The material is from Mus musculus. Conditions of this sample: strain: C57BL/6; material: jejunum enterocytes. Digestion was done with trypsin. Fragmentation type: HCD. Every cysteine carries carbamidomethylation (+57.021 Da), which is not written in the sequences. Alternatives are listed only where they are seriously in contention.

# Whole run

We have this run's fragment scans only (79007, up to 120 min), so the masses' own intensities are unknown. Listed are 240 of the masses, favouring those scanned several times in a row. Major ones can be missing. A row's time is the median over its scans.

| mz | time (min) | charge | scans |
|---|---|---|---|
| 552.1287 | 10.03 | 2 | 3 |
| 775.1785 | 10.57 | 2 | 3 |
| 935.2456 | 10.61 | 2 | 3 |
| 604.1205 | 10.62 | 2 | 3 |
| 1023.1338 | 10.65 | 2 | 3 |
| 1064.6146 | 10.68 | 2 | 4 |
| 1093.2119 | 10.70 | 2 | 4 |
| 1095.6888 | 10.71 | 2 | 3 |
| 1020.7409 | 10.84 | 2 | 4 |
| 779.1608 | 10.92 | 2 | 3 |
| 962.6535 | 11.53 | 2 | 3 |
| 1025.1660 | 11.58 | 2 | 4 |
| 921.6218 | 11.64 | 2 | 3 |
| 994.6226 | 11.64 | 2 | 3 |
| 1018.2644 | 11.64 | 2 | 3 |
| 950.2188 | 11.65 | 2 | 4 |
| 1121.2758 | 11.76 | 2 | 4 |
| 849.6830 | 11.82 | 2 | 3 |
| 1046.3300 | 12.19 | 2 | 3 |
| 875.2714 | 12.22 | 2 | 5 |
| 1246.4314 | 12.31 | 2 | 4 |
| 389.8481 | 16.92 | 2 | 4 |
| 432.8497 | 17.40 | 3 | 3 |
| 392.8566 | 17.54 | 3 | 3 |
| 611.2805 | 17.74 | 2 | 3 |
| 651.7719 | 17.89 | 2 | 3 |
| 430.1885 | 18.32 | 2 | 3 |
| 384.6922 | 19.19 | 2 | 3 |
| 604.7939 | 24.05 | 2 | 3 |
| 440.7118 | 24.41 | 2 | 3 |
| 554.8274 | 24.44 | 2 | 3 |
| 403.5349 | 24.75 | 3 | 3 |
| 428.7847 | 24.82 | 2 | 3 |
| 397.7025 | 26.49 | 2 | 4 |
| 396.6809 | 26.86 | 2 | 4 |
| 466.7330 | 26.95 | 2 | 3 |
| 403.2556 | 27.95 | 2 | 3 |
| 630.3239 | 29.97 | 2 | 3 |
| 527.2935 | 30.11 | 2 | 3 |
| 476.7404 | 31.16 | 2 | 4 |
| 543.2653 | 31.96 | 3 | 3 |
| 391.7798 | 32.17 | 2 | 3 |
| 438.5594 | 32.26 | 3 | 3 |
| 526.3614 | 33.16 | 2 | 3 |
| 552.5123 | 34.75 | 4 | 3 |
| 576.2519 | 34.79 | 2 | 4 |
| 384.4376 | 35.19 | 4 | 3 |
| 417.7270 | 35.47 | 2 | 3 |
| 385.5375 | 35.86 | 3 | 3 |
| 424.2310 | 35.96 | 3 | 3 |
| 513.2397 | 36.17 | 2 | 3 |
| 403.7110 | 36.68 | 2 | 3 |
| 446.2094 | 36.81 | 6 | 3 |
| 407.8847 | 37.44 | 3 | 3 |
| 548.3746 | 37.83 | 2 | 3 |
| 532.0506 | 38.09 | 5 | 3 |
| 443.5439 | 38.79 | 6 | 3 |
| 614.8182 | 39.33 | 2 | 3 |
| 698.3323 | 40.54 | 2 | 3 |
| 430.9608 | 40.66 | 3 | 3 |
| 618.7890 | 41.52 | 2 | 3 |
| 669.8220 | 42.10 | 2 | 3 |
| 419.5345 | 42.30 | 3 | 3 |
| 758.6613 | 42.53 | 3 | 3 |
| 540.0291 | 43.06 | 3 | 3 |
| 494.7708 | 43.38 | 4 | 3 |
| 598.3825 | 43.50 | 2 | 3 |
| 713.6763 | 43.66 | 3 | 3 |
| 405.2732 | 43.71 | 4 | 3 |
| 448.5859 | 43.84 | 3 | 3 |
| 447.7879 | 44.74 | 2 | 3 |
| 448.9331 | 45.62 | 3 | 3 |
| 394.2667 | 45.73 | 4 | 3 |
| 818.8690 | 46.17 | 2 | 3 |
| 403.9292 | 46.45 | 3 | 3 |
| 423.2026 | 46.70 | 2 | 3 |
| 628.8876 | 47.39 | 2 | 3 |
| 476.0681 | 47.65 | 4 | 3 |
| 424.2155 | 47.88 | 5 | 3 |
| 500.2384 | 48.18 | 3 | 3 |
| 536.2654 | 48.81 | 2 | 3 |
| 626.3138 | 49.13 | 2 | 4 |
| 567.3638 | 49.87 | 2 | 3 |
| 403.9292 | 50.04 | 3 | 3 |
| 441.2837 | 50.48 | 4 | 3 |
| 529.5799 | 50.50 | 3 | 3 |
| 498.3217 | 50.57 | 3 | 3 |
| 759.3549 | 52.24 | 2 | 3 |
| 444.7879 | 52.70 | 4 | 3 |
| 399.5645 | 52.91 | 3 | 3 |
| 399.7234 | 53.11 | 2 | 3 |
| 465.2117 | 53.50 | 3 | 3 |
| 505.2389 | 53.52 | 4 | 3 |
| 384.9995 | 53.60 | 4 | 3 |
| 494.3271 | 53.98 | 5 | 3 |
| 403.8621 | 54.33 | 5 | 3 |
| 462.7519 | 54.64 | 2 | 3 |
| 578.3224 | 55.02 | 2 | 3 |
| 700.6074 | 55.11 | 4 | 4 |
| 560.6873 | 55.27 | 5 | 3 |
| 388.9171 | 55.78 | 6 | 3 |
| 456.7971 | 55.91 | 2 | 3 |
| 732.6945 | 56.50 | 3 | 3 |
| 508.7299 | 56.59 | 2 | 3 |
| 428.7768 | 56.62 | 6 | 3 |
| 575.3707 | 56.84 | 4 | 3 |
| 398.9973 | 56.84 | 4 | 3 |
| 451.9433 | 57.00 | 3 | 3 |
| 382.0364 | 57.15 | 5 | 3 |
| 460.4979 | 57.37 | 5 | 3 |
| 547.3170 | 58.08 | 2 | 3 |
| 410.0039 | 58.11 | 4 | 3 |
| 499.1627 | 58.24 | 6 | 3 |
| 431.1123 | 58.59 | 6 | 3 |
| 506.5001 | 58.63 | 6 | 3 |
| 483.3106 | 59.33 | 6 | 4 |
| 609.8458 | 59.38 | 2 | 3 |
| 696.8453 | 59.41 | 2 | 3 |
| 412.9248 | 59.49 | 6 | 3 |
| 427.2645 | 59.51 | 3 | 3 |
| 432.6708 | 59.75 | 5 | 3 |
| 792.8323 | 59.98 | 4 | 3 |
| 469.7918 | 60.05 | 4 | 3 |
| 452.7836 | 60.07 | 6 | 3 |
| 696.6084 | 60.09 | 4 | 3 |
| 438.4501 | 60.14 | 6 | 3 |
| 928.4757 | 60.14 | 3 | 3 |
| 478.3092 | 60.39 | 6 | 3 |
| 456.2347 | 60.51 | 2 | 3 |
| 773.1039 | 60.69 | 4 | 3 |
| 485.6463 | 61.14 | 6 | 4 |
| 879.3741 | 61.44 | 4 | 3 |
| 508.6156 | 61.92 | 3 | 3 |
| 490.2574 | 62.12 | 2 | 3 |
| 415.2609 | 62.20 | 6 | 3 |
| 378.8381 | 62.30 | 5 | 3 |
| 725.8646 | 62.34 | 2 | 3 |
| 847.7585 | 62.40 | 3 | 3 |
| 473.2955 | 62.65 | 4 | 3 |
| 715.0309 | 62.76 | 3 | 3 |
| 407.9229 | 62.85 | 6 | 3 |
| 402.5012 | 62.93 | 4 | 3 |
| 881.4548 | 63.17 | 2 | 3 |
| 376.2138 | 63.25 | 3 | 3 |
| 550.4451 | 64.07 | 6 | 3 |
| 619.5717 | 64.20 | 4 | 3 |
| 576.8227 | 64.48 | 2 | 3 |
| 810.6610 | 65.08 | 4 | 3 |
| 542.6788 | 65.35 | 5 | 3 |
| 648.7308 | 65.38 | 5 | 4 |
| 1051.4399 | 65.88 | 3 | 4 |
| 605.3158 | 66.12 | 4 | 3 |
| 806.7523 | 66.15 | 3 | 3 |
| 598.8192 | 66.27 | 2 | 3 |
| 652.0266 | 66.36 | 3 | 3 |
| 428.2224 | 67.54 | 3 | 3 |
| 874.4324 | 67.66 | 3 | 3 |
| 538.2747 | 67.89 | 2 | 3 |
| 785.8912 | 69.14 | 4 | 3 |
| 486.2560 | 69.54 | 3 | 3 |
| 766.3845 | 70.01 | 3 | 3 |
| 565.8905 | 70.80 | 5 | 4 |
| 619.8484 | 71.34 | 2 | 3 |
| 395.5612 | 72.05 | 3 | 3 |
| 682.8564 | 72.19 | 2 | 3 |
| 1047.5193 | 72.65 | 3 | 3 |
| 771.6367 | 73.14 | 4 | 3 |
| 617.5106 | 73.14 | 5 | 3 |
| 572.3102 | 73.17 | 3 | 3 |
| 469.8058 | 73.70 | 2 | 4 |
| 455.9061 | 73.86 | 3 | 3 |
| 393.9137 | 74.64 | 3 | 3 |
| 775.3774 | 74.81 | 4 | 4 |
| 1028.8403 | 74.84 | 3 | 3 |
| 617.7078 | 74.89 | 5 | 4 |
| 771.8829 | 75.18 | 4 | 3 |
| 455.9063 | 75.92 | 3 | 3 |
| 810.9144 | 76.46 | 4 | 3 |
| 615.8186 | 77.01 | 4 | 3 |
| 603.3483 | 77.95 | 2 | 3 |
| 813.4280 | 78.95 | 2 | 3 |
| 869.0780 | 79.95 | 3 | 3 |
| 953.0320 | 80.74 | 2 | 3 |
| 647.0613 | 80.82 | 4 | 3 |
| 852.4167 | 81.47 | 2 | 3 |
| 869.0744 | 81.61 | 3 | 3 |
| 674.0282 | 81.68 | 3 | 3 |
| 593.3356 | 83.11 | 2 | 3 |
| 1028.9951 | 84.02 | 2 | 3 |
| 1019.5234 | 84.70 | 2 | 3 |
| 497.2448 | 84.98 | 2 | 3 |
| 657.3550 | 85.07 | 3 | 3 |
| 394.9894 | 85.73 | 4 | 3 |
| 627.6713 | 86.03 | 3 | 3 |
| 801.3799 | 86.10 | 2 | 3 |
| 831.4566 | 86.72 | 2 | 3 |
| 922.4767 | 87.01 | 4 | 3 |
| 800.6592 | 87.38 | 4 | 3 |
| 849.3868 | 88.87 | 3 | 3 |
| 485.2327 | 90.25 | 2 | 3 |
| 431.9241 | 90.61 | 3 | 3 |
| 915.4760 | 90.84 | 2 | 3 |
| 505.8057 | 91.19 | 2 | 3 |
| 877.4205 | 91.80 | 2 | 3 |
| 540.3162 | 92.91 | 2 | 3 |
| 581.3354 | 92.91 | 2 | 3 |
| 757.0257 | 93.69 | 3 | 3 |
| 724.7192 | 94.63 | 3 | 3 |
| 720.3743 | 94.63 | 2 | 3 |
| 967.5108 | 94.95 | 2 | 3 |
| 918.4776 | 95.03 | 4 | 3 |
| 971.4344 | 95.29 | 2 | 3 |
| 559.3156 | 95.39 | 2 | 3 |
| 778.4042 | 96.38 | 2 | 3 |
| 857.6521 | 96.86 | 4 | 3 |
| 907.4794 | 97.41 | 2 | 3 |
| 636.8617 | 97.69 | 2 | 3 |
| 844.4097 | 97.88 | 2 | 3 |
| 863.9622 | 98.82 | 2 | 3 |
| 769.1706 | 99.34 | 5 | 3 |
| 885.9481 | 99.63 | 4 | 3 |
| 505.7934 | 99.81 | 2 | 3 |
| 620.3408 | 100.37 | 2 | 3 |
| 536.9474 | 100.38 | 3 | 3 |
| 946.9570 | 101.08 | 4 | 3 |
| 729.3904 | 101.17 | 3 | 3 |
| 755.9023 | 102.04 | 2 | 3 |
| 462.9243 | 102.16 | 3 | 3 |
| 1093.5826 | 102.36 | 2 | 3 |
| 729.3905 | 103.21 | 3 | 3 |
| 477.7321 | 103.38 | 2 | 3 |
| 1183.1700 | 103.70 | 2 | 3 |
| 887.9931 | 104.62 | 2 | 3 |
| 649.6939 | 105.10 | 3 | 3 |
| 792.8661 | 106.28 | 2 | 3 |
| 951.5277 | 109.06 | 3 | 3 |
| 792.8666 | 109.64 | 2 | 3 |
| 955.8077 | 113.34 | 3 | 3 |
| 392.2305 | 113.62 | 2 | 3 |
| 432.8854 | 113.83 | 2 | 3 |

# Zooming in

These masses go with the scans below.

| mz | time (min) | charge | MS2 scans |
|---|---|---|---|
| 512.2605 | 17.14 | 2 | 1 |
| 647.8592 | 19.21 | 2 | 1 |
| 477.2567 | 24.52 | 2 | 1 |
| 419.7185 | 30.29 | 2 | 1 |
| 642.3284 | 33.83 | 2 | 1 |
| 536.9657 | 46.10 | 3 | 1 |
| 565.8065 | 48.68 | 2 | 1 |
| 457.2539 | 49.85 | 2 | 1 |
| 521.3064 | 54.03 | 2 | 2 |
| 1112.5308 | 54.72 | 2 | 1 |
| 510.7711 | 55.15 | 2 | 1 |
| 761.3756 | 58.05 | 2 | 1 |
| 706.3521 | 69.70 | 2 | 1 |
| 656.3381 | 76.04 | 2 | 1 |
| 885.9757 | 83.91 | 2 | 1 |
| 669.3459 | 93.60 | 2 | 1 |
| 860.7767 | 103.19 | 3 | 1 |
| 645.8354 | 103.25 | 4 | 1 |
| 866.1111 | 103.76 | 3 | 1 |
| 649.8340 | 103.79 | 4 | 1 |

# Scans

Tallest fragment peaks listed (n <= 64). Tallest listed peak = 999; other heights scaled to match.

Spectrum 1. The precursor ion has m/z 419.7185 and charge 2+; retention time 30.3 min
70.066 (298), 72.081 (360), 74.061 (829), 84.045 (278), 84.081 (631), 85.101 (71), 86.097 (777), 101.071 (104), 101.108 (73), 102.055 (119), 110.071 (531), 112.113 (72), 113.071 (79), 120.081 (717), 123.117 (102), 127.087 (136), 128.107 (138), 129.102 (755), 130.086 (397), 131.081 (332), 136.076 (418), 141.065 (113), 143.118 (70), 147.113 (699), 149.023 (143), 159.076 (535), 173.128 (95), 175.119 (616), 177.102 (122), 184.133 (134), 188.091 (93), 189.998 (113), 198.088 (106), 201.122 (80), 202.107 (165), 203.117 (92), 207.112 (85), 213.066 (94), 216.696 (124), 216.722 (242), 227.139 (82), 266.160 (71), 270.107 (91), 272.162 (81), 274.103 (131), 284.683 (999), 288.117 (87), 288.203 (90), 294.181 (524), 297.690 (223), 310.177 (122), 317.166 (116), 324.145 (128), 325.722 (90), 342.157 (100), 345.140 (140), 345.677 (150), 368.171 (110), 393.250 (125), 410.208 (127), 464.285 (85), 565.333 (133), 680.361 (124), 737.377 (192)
What each peak is: [(147.113, "y1"), (294.181, "y2"), (393.250, "y3"), (464.285, "y4"), (565.333, "y5"), (680.361, "y6"), (737.377, "y7"), (159.076, "b2"), (274.103, "b3"), (129.102, "y1-H2O"), (130.086, "y1-NH3"), (141.065, "b2-H2O"), (74.061, "a1"), (131.081, "a2"), (270.107, "internal DTA-H2O"), (272.162, "internal TAV"), (288.117, "internal DTA"), (345.140, "internal GDTA"), (72.081, "immonium V"), (84.081, "immonium K-NH3"), (101.108, "immonium K"), (120.081, "immonium F")]
Proposed peptide: TGDTAVFK
Estimated confidence: firm, 99%
Close rivals: -

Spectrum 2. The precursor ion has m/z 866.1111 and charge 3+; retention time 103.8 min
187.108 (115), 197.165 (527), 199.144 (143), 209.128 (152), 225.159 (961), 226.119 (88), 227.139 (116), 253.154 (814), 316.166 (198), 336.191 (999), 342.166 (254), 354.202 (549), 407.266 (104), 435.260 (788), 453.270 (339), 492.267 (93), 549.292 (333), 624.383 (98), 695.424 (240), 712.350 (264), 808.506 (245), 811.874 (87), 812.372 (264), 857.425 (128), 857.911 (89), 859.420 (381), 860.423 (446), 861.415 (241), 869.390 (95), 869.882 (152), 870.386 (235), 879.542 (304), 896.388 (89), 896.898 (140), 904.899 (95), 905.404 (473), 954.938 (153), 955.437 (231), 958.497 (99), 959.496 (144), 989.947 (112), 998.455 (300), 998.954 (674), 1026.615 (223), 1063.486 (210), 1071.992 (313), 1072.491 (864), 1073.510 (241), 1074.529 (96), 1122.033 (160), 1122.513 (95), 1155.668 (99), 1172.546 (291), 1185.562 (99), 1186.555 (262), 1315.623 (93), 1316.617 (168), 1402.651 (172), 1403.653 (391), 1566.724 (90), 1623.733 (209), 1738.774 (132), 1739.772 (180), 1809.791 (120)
What each peak is: [(624.383, "y5"), (695.424, "y6"), (808.506, "y7"), (879.542, "y8"), (1026.615, "y9"), (227.139, "b2"), (342.166, "b3"), (209.128, "b2-H2O"), (199.144, "a2")]
Proposed peptide: [Acetyl]-LADVDKDGLLDDEEFALANHLIK
Estimated confidence: speculative, 35%
Close rivals: -

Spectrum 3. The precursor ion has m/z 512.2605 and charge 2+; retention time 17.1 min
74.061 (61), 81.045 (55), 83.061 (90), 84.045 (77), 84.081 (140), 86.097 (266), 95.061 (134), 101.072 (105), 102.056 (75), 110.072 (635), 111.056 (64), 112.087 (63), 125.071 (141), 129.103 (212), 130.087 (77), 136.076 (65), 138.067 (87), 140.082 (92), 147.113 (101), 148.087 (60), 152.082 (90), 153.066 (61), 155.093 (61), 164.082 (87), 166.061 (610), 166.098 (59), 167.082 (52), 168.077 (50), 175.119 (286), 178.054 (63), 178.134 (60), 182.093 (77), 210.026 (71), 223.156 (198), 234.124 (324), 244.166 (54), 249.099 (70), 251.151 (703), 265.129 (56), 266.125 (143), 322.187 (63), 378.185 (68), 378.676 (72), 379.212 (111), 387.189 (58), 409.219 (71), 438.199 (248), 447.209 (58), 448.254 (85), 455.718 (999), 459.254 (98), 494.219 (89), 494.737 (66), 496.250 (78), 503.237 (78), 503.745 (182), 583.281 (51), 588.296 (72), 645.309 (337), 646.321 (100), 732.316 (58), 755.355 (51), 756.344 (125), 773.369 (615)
What each peak is: [(175.119, "y1"), (322.187, "y2"), (588.296, "y4"), (645.309, "y5"), (773.369, "y6"), (387.189, "y6++"), (455.718, "y7++"), (251.151, "b2"), (379.212, "b3"), (755.355, "y6-H2O"), (756.344, "y6-NH3"), (378.185, "y6-H2O++"), (378.676, "y6-NH3++"), (447.209, "y7-NH3++"), (223.156, "a2"), (503.745, "precursor-NH3++"), (266.125, "internal HQ"), (84.045, "immonium E-H2O"), (86.097, "immonium L/I"), (101.072, "immonium Q"), (102.056, "immonium E"), (110.072, "immonium H"), (112.087, "immonium R-NH3")]
Proposed peptide: IHQGEHFR
Estimated confidence: firm, 99%
Close rivals: -

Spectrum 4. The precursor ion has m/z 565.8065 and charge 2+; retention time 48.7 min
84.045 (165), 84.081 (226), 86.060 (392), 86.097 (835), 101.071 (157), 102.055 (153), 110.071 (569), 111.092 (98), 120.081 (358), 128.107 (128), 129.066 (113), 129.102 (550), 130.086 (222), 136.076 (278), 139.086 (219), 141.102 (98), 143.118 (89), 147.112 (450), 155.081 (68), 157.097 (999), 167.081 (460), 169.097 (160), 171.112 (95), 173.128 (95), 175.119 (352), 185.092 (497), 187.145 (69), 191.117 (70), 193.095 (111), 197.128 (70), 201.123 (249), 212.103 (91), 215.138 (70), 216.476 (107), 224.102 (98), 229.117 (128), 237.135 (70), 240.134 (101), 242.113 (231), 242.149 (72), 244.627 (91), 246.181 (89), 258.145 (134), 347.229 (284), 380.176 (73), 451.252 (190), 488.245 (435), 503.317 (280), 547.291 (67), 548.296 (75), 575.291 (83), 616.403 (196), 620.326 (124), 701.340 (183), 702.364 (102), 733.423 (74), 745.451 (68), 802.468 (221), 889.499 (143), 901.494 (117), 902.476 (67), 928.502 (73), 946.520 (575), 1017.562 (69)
What each peak is: [(147.112, "y1"), (246.181, "y2"), (347.229, "y3"), (503.317, "y5"), (616.403, "y6"), (745.451, "y7"), (802.468, "y8"), (889.499, "y9"), (946.520, "y10"), (1017.562, "y11"), (185.092, "b2"), (242.113, "b3"), (129.102, "y1-H2O"), (130.086, "y1-NH3"), (928.502, "y10-H2O"), (167.081, "b2-H2O"), (224.102, "b3-H2O"), (86.060, "a1"), (157.097, "a2"), (101.071, "internal AG-CO"), (129.066, "internal AG"), (143.118, "internal LG-CO"), (171.112, "internal LG"), (173.128, "internal VT-CO"), (201.123, "internal VT"), (240.134, "internal GVT-H2O"), (258.145, "internal GVT"), (84.045, "immonium E-H2O"), (84.081, "immonium K-NH3"), (86.097, "immonium L/I"), (102.055, "immonium E")]
Proposed peptide: [Acetyl]-AAGSGELGVTVK
Estimated confidence: fair, 80%
Close rivals: -

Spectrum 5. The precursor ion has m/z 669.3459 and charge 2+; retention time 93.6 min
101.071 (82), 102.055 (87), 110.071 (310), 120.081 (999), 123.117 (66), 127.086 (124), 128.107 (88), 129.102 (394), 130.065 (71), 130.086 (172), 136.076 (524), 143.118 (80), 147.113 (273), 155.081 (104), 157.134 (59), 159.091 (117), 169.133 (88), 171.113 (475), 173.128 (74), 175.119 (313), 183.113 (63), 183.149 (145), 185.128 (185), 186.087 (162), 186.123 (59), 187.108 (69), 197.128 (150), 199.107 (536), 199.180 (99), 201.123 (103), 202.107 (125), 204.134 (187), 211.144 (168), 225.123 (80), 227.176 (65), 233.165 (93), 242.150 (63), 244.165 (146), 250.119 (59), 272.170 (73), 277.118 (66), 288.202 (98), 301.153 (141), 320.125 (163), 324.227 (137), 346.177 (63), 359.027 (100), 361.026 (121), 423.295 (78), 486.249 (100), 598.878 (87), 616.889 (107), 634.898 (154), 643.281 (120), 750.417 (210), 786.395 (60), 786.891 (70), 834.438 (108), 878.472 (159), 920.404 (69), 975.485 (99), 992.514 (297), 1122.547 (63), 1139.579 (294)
What each peak is: [(175.119, "y1"), (288.202, "y2"), (750.417, "y6"), (878.472, "y7"), (992.514, "y8"), (1139.579, "y9"), (199.107, "b2"), (346.177, "b3"), (975.485, "y8-NH3"), (1122.547, "y9-NH3"), (171.113, "a2"), (101.071, "immonium Q"), (120.081, "immonium F")]
Proposed peptide: [Delta:H(2)C(2)]-TAFNQDSFLLR
Estimated confidence: tentative, 60%
Close rivals: -

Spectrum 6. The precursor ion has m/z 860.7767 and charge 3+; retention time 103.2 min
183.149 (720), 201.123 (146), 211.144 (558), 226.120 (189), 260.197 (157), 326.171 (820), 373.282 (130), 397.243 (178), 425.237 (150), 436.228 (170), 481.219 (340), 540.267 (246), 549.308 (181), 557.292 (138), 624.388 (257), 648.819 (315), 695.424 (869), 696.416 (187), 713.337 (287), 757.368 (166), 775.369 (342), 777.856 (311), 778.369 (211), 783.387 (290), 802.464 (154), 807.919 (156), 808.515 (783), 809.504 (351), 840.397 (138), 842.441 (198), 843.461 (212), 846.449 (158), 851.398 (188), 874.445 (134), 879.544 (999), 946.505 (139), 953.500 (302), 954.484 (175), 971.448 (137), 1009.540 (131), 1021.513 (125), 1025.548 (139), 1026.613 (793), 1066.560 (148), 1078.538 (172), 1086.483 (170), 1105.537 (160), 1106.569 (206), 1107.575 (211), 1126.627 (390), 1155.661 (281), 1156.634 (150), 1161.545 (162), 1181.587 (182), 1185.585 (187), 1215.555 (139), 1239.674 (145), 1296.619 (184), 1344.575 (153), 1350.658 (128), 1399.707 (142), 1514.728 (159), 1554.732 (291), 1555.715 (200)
What each peak is: [(260.197, "y2"), (373.282, "y3"), (624.388, "y5"), (695.424, "y6"), (808.515, "y7"), (879.544, "y8"), (1026.613, "y9"), (1155.661, "y10"), (1399.707, "y12"), (1514.728, "y13"), (1078.538, "y19++"), (1185.585, "y21++"), (211.144, "b2"), (326.171, "b3"), (425.237, "b4"), (540.267, "b5"), (783.387, "b7"), (840.397, "b8"), (953.500, "b9"), (1066.560, "b10"), (1181.587, "b11"), (1296.619, "b12"), (648.819, "b12++"), (713.337, "b13++"), (1554.732, "b14"), (777.856, "b14++"), (851.398, "b15++"), (183.149, "a2"), (397.243, "a4"), (436.228, "internal LANH")]
Proposed peptide: [Delta:H(2)C(2)]-LADVDKDGLLDDEEFALANHLIK
Estimated confidence: good, 85%
Close rivals: -

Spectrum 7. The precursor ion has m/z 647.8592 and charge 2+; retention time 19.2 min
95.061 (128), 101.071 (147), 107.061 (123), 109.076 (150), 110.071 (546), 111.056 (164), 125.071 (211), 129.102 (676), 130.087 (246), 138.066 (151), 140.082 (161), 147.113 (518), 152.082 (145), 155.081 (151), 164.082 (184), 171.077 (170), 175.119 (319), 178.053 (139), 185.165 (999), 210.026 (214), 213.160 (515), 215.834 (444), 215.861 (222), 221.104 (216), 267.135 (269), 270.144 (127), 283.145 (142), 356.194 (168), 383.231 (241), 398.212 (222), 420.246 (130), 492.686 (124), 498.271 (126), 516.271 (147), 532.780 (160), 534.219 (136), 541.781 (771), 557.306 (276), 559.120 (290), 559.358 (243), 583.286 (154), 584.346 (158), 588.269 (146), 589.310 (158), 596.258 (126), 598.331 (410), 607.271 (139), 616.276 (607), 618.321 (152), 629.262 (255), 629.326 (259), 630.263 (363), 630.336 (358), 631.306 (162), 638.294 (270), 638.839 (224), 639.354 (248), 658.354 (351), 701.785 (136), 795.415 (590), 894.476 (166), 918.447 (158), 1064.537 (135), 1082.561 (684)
What each peak is: [(147.113, "y1"), (420.246, "y4"), (557.306, "y5"), (658.354, "y6"), (795.415, "y7"), (398.212, "y7++"), (894.476, "y8"), (498.271, "y9++"), (1082.561, "y10"), (541.781, "y10++"), (598.331, "y11++"), (213.160, "b2"), (129.102, "y1-H2O"), (130.087, "y1-NH3"), (1064.537, "y10-H2O"), (532.780, "y10-H2O++"), (589.310, "y11-H2O++"), (383.231, "b4-H2O"), (516.271, "b10-H2O++"), (185.165, "a2"), (639.354, "precursor-NH3++"), (110.071, "immonium H")]
Proposed peptide: VLSTVHTHSSVK
Estimated confidence: firm, 99%
Close rivals: -

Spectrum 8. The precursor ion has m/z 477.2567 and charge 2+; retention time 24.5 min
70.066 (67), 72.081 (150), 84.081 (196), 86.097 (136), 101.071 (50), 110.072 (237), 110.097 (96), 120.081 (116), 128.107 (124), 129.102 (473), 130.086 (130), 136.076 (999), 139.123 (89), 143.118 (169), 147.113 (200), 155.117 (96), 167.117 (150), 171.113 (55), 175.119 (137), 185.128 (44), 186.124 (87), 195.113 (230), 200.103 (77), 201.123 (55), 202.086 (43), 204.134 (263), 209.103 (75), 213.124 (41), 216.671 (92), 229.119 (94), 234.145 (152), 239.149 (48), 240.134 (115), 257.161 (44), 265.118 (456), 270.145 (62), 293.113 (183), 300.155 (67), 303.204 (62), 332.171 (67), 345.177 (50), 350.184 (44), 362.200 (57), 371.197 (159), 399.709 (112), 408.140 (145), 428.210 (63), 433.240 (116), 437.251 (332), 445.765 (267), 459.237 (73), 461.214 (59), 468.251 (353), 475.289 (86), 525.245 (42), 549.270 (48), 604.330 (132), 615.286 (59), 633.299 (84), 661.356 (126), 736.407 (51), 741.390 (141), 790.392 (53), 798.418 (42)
What each peak is: [(147.113, "y1"), (204.134, "y2"), (303.204, "y3"), (475.289, "y5"), (604.330, "y6"), (741.390, "y7"), (371.197, "y7++"), (798.418, "y8"), (399.709, "y8++"), (213.124, "b2"), (350.184, "b3"), (129.102, "y1-H2O"), (130.086, "y1-NH3"), (186.124, "y2-H2O"), (195.113, "b2-H2O"), (332.171, "b3-H2O"), (461.214, "b4-H2O"), (633.299, "b6-H2O"), (128.107, "a1"), (185.128, "a2"), (468.251, "precursor-H2O++"), (72.081, "immonium V"), (84.081, "immonium K-NH3"), (86.097, "immonium L/I"), (110.072, "immonium H")]
Proposed peptide: [Acetyl]-LGHEATVGK
Estimated confidence: good, 85%
Close rivals: -

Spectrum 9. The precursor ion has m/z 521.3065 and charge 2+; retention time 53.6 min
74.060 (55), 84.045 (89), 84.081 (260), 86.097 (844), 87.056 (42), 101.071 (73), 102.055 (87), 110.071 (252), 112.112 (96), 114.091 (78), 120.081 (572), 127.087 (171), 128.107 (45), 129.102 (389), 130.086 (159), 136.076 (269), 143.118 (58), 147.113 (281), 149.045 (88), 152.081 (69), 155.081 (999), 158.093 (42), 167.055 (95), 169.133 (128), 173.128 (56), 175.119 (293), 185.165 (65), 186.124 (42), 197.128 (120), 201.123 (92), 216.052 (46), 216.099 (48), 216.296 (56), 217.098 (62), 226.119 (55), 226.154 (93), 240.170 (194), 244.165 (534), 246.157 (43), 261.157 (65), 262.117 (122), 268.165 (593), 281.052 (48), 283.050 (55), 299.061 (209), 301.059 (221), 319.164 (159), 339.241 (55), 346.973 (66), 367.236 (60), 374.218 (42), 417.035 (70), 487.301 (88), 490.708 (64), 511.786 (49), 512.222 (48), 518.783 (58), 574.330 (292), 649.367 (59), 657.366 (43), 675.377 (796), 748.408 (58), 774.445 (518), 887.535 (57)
What each peak is: [(175.119, "y1"), (246.157, "y2"), (374.218, "y3"), (487.301, "y4"), (574.330, "y5"), (675.377, "y6"), (774.445, "y7"), (887.535, "y8"), (155.081, "b2"), (268.165, "b3"), (367.236, "b4"), (158.093, "y1-NH3"), (657.366, "y6-H2O"), (127.087, "a2"), (240.170, "a3"), (339.241, "a4"), (173.128, "internal VT-CO"), (201.123, "internal VT"), (74.060, "immonium T"), (84.045, "immonium Q-NH3"), (86.097, "immonium L/I"), (101.071, "immonium Q")]
Proposed peptide: [Delta:H(2)C(2)]-AGIVTSLQAR
Estimated confidence: good, 85%
Close rivals: -

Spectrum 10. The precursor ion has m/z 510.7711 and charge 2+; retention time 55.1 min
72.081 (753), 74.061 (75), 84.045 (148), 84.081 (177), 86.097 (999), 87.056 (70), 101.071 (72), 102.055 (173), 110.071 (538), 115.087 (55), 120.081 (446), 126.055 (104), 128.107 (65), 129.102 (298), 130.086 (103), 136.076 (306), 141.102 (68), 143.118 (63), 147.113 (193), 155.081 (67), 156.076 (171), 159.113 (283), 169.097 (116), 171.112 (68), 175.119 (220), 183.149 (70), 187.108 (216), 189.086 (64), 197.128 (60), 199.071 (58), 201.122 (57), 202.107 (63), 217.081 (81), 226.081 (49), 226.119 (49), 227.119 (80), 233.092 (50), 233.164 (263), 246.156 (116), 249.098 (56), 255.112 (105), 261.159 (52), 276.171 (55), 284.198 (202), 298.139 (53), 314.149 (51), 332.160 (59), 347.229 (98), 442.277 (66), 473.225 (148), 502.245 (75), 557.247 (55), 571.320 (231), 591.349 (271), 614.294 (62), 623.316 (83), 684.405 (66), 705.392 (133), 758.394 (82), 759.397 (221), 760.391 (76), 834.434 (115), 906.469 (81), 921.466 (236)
What each peak is: [(147.113, "y1"), (347.229, "y3"), (591.349, "y5"), (705.392, "y6"), (834.434, "y7"), (921.466, "y8"), (187.108, "b2"), (129.102, "y1-H2O"), (130.086, "y1-NH3"), (169.097, "b2-H2O"), (298.139, "b3-H2O"), (159.113, "a2"), (189.086, "internal SE-CO"), (199.071, "internal SE-H2O"), (201.122, "internal SI"), (217.081, "internal SE"), (314.149, "internal PFS-H2O"), (332.160, "internal PFS"), (72.081, "immonium V"), (84.045, "immonium E-H2O"), (84.081, "immonium K-NH3"), (86.097, "immonium L/I"), (87.056, "immonium N"), (102.055, "immonium E"), (120.081, "immonium F")]
Proposed peptide: VSENPFSIK
Estimated confidence: firm, 99%
Close rivals: -

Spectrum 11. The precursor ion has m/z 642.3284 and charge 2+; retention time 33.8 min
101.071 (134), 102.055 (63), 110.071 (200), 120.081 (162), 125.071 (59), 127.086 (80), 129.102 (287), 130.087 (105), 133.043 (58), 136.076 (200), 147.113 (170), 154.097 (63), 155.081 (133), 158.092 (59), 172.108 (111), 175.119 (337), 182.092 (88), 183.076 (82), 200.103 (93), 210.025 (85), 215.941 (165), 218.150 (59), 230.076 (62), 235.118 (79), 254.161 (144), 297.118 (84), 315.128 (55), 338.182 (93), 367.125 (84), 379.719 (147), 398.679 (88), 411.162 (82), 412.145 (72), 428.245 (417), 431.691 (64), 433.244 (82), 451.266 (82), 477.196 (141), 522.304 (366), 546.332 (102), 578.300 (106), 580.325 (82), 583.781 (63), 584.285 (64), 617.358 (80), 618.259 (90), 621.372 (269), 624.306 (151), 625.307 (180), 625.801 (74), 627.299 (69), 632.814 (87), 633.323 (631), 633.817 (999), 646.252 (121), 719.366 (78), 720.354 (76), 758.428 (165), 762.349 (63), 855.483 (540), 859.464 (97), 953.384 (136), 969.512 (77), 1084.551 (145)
What each peak is: [(175.119, "y1"), (338.182, "y2"), (451.266, "y3"), (522.304, "y4"), (621.372, "y5"), (758.428, "y6"), (379.719, "y6++"), (855.483, "y7"), (428.245, "y7++"), (1084.551, "y9"), (578.300, "y10++"), (200.103, "b2"), (315.128, "b3"), (762.349, "b7"), (158.092, "y1-NH3"), (182.092, "b2-H2O"), (183.076, "b2-NH3"), (297.118, "b3-H2O"), (411.162, "b4-H2O"), (412.145, "b4-NH3"), (646.252, "b6-NH3"), (101.071, "a1"), (172.108, "a2"), (633.323, "precursor-H2O++"), (633.817, "precursor-NH3++"), (230.076, "internal DN"), (235.118, "internal PH"), (110.071, "immonium H"), (136.076, "immonium Y")]
Proposed peptide: QADNPHVALYR
Estimated confidence: firm, 99%
Close rivals: -
Looks chimeric with: RPHGDTCEINQALGSAAK, 3+, precursor 642.32. Ions: y1 147.113, y2 218.150, b2 254.161, y5 433.244, y7 617.358, y9 859.464, b8 953.384

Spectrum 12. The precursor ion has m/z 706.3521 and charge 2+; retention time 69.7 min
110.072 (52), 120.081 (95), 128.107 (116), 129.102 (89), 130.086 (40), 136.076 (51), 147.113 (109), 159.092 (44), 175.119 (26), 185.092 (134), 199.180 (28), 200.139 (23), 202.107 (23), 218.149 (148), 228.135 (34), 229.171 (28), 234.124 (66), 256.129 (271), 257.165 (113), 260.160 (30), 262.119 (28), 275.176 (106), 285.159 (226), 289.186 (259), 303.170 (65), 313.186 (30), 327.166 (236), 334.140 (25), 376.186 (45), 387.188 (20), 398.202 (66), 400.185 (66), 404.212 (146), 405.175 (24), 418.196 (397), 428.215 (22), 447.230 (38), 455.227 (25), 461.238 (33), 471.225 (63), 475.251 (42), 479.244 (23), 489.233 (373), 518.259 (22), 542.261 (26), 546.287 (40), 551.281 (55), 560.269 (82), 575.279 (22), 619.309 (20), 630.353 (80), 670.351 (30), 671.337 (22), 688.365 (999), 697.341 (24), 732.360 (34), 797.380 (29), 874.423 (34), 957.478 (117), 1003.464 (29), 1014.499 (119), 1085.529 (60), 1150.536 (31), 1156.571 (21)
What each peak is: [(147.113, "y1"), (404.212, "y3"), (475.251, "y4"), (546.287, "y5"), (732.360, "y6"), (957.478, "y9"), (479.244, "y9++"), (1014.499, "y10"), (1085.529, "y11"), (1156.571, "y12"), (185.092, "b2"), (256.129, "b3"), (327.166, "b4"), (398.202, "b5"), (455.227, "b6"), (129.102, "y1-H2O"), (130.086, "y1-NH3"), (387.188, "y3-NH3"), (228.135, "a3"), (697.341, "precursor-H2O++"), (400.185, "internal AAQE"), (159.092, "immonium W")]
Proposed peptide: [Acetyl]-AAAAAGPGAWAAQEK
Estimated confidence: firm, 99%
Close rivals: -

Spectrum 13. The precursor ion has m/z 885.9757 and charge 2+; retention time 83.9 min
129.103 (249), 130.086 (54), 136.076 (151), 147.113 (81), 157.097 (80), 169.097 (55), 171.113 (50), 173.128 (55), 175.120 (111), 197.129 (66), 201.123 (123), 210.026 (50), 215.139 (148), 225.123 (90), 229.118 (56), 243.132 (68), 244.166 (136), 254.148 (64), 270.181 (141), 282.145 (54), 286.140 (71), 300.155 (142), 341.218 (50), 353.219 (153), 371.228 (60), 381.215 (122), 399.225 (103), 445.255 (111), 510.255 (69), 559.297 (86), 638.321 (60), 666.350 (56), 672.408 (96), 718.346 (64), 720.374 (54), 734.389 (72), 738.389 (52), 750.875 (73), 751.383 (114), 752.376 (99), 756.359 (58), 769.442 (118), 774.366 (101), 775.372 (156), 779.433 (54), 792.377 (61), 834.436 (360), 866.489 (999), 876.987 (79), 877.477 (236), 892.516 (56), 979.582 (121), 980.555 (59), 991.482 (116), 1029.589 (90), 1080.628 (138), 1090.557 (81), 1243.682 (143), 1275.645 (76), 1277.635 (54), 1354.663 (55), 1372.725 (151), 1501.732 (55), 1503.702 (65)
What each peak is: [(147.113, "y1"), (559.297, "y4"), (769.442, "y6"), (866.489, "y7"), (979.582, "y8"), (1080.628, "y9"), (1243.682, "y10"), (1372.725, "y11"), (243.132, "b2"), (300.155, "b3"), (399.225, "b4"), (792.377, "b7"), (129.103, "y1-H2O"), (130.086, "y1-NH3"), (225.123, "b2-H2O"), (282.145, "b3-H2O"), (381.215, "b4-H2O"), (510.255, "b5-H2O"), (774.366, "b7-H2O"), (666.350, "b12-H2O++"), (215.139, "a2"), (371.228, "a4"), (157.097, "internal GV"), (171.113, "internal LG"), (201.123, "internal VE-CO"), (229.118, "internal VE"), (270.181, "internal LGV"), (286.140, "internal GVE"), (445.255, "internal PPLH"), (136.076, "immonium Y")]
Proposed peptide: ELGVEYTLPPLHFQK
Estimated confidence: firm, 99%
Close rivals: -

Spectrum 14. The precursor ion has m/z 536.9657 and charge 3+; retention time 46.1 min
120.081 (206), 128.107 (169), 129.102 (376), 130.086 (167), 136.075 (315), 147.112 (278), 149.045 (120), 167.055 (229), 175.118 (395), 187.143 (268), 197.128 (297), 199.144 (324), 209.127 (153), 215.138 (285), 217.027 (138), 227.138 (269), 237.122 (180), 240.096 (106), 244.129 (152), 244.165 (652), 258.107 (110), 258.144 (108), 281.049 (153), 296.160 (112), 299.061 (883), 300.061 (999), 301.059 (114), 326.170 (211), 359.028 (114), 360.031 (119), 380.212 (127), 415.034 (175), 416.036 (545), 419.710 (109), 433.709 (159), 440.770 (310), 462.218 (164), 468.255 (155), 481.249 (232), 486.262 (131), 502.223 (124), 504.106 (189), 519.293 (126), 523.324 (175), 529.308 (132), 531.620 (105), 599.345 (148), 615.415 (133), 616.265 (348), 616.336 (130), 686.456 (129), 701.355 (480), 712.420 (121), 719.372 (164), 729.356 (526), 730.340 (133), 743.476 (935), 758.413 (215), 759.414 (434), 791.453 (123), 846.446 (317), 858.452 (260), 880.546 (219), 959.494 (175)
What each peak is: [(175.118, "y1"), (615.415, "y5"), (686.456, "y6"), (743.476, "y7"), (880.546, "y8"), (440.770, "y8++"), (502.223, "b4"), (616.265, "b5"), (729.356, "b6"), (433.709, "b7++"), (462.218, "b8++"), (701.355, "a6")]
Proposed peptide: RDTENIHGATLLLR
Estimated confidence: firm, 99%
Close rivals: -

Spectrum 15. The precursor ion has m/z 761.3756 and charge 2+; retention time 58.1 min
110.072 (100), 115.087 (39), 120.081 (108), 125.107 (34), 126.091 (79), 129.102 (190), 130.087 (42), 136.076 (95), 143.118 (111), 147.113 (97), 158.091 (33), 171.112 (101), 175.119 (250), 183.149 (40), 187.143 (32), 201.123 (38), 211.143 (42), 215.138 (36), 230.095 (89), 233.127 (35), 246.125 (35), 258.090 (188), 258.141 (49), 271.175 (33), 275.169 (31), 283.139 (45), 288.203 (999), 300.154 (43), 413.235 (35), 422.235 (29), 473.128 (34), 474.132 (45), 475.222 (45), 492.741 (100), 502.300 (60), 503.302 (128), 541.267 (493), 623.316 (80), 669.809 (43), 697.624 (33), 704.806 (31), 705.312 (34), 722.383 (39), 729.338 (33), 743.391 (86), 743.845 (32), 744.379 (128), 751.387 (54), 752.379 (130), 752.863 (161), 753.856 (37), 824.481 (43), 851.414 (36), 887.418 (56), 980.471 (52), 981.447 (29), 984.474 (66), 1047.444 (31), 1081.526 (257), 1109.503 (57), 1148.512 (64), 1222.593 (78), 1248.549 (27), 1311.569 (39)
What each peak is: [(147.113, "y1"), (275.169, "y2"), (422.235, "y3"), (623.316, "y5"), (722.383, "y6"), (851.414, "y7"), (980.471, "y8"), (1109.503, "y9"), (1222.593, "y10"), (171.112, "b1"), (300.154, "b2"), (413.235, "b3"), (129.102, "y1-H2O"), (130.087, "y1-NH3"), (258.141, "y2-NH3"), (143.118, "a1"), (752.379, "precursor-H2O++"), (752.863, "precursor-NH3++"), (120.081, "immonium F")]
Proposed peptide: [Acetyl]-KELEEEVSNFQK
Estimated confidence: fair, 65%
Close rivals: K[Acetyl]ELEEEVSNFQK (speculative, 20%)
Too few site-determining ions to place the modification firmly.

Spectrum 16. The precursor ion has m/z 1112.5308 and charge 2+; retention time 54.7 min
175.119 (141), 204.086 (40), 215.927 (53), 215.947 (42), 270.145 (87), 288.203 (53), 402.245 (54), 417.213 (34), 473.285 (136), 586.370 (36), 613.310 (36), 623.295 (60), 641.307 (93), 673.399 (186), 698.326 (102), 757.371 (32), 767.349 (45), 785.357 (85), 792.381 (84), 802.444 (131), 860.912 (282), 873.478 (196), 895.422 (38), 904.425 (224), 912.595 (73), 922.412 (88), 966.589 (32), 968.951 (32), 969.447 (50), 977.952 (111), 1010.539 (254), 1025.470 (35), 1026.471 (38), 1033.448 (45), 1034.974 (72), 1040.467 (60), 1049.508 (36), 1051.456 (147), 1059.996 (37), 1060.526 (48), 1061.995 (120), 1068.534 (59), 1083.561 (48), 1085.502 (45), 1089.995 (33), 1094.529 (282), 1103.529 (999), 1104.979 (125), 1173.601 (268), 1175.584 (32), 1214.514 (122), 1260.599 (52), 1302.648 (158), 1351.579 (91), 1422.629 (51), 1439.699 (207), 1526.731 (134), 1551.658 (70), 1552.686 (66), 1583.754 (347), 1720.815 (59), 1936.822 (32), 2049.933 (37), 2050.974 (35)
What each peak is: [(175.119, "y1"), (288.203, "y2"), (402.245, "y3"), (473.285, "y4"), (586.370, "y5"), (673.399, "y6"), (802.444, "y7"), (873.478, "y8"), (1010.539, "y9"), (1173.601, "y10"), (1302.648, "y11"), (1439.699, "y12"), (1526.731, "y13"), (1583.754, "y14"), (792.381, "y14++"), (1720.815, "y15"), (860.912, "y15++"), (904.425, "y16++"), (977.952, "y17++"), (1034.974, "y18++"), (270.145, "b2"), (417.213, "b3"), (641.307, "b5"), (698.326, "b6"), (785.357, "b7"), (922.412, "b8"), (1051.456, "b9"), (1214.514, "b10"), (1351.579, "b11"), (1422.629, "b12"), (1551.658, "b13"), (2049.933, "b18"), (1025.470, "b18++"), (895.422, "y16-H2O++"), (969.447, "y17-NH3++"), (1026.471, "y18-NH3++"), (623.295, "b5-H2O"), (767.349, "b7-H2O"), (1033.448, "b9-H2O"), (613.310, "a5"), (1103.529, "precursor-H2O++")]
Proposed peptide: [Acetyl]-LNFSHGSHEYHAESIANIR
Estimated confidence: good, 90%
Close rivals: -

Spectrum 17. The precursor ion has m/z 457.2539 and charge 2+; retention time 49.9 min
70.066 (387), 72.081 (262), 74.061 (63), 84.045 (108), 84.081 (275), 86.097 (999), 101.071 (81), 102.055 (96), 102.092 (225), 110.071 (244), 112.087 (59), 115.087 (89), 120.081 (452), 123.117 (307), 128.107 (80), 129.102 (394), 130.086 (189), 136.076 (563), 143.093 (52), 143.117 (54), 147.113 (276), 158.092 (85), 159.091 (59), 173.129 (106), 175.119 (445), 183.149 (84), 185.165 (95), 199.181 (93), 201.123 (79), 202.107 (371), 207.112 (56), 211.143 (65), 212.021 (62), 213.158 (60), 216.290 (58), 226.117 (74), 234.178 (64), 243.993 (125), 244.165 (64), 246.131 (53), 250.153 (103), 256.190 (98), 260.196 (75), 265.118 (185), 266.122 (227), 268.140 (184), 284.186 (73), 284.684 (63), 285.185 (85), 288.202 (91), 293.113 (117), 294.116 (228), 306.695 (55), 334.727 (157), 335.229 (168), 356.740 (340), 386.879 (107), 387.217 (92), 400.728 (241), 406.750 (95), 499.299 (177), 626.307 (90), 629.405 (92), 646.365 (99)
What each peak is: [(175.119, "y1"), (288.202, "y2"), (499.299, "y4"), (250.153, "y4++"), (646.365, "y5"), (268.140, "b2"), (626.307, "b5"), (158.092, "y1-NH3"), (84.045, "a1"), (387.217, "a3"), (70.066, "immonium P"), (86.097, "immonium L/I"), (101.071, "immonium Q"), (112.087, "immonium R-NH3"), (120.081, "immonium F")]
Proposed peptide: [Gln->pyro-Glu]-QRFPNIR
Estimated confidence: good, 95%
Close rivals: -

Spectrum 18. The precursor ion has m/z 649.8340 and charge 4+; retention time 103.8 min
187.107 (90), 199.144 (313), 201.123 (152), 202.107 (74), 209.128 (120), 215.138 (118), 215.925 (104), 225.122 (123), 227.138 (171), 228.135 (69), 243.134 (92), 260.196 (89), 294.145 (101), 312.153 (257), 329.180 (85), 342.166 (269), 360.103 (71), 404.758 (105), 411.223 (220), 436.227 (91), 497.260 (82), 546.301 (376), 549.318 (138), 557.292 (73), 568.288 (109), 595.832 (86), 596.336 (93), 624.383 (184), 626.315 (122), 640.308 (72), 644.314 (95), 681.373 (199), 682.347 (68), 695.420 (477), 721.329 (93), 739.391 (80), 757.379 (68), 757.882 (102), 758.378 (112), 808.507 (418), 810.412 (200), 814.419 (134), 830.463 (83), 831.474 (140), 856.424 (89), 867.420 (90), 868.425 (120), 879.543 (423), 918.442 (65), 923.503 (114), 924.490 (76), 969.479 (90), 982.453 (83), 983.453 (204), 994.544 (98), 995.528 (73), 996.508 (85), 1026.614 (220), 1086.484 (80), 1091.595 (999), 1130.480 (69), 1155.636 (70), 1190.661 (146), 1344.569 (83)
Compared with scan 6, this peptide measures about 16.00 Da heavier. Recurring here: scan 6's y2, y5, y6, y7, y8, y9 and y10. Moved by the same mass, divided by the ion's charge: scan 6's b2 to 227.138, b3 to 342.166, b9 to 969.479, b13++ to 721.329.
What each peak is: [(260.196, "y2"), (624.383, "y5"), (695.420, "y6"), (808.507, "y7"), (404.758, "y7++"), (879.543, "y8"), (1026.614, "y9"), (1155.636, "y10"), (757.882, "y13++"), (814.419, "y14++"), (227.138, "b2"), (342.166, "b3"), (969.479, "b9"), (721.329, "b13++"), (209.128, "b2-H2O"), (199.144, "a2"), (360.103, "internal DDE"), (436.227, "internal LANH"), (758.378, "y13++ iso1")]
Proposed peptide: [Acetyl]-LADVDKDGLLDDEEFALANHLIK
Estimated confidence: fair, 70%
Close rivals: -

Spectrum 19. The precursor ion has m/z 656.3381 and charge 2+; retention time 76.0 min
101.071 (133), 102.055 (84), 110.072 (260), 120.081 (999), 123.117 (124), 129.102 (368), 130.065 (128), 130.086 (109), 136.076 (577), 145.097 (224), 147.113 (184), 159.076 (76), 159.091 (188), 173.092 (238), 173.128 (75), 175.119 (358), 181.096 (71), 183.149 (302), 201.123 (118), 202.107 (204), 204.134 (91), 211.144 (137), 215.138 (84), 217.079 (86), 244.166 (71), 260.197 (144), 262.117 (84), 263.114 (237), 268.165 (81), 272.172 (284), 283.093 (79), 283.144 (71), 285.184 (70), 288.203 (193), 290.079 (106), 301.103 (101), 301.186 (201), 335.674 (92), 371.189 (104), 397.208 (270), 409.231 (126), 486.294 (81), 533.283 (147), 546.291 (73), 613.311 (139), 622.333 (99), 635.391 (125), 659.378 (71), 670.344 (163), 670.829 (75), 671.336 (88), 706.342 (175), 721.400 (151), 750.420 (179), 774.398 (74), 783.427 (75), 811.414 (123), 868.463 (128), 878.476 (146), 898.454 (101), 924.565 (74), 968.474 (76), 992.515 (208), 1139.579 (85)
What each peak is: [(175.119, "y1"), (288.203, "y2"), (635.391, "y5"), (750.420, "y6"), (878.476, "y7"), (992.515, "y8"), (1139.579, "y9"), (173.092, "b2"), (145.097, "a2"), (101.071, "immonium Q"), (120.081, "immonium F")]
Proposed peptide: TAFNQDSFLLR
Estimated confidence: firm, 99%
Close rivals: -

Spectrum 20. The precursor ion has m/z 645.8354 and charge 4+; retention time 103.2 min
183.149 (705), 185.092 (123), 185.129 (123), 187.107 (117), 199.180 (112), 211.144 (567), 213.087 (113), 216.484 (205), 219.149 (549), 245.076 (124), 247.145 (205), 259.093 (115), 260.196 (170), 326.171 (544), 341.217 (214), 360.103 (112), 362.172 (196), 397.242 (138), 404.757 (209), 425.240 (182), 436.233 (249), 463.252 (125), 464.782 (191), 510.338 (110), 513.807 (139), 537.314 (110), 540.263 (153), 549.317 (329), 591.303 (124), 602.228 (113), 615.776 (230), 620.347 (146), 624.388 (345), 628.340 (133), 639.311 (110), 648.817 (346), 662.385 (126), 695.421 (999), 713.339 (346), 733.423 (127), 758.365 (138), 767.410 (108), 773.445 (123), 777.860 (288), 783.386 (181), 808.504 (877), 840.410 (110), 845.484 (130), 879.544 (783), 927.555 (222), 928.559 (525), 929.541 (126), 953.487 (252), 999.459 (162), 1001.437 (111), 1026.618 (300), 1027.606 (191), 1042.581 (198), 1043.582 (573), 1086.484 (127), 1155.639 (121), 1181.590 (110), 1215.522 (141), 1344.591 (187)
Same neutral mass as scan 6, in a different charge state and at about the same time. The peaks in common include scan 6's b14++, y2, y5, y6, y7, y8, y9 and y10.
What each peak is: [(260.196, "y2"), (510.338, "y4"), (624.388, "y5"), (695.421, "y6"), (808.504, "y7"), (404.757, "y7++"), (879.544, "y8"), (1026.618, "y9"), (513.807, "y9++"), (1155.639, "y10"), (211.144, "b2"), (326.171, "b3"), (425.240, "b4"), (540.263, "b5"), (783.386, "b7"), (840.410, "b8"), (953.487, "b9"), (1181.590, "b11"), (591.303, "b11++"), (648.817, "b12++"), (713.339, "b13++"), (777.860, "b14++"), (183.149, "a2"), (397.242, "a4"), (185.129, "internal AL"), (245.076, "internal DE"), (259.093, "internal EE"), (360.103, "internal DDE"), (436.233, "internal LANH")]
Proposed peptide: [Delta:H(2)C(2)]-LADVDKDGLLDDEEFALANHLIK
Estimated confidence: good, 85%
Close rivals: -

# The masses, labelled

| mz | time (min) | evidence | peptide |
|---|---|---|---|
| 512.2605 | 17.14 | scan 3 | IHQGEHFR |
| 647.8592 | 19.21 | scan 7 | VLSTVHTHSSVK |
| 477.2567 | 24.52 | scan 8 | [Acetyl]-LGHEATVGK |
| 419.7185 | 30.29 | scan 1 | TGDTAVFK |
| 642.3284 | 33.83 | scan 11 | QADNPHVALYR |
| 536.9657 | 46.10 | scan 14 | RDTENIHGATLLLR |
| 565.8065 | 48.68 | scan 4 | [Acetyl]-AAGSGELGVTVK (uncertain) |
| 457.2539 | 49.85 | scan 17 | [Gln->pyro-Glu]-QRFPNIR |
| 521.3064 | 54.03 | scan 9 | [Delta:H(2)C(2)]-AGIVTSLQAR |
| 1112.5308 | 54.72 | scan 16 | [Acetyl]-LNFSHGSHEYHAESIANIR |
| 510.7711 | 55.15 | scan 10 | VSENPFSIK |
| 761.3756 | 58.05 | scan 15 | [Acetyl]-KELEEEVSNFQK (site uncertain) |
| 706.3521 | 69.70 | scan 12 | [Acetyl]-AAAAAGPGAWAAQEK |
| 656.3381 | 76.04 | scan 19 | TAFNQDSFLLR |
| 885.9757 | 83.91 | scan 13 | ELGVEYTLPPLHFQK |
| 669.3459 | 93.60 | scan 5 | [Delta:H(2)C(2)]-TAFNQDSFLLR (uncertain) |
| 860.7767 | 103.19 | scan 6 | [Delta:H(2)C(2)]-LADVDKDGLLDDEEFALANHLIK |
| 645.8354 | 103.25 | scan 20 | [Delta:H(2)C(2)]-LADVDKDGLLDDEEFALANHLIK |
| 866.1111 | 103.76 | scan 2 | [Acetyl]-LADVDKDGLLDDEEFALANHLIK (only a guess) |
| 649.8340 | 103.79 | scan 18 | [Acetyl]-LADVDKDGLLDDEEFALANHLIK (uncertain) |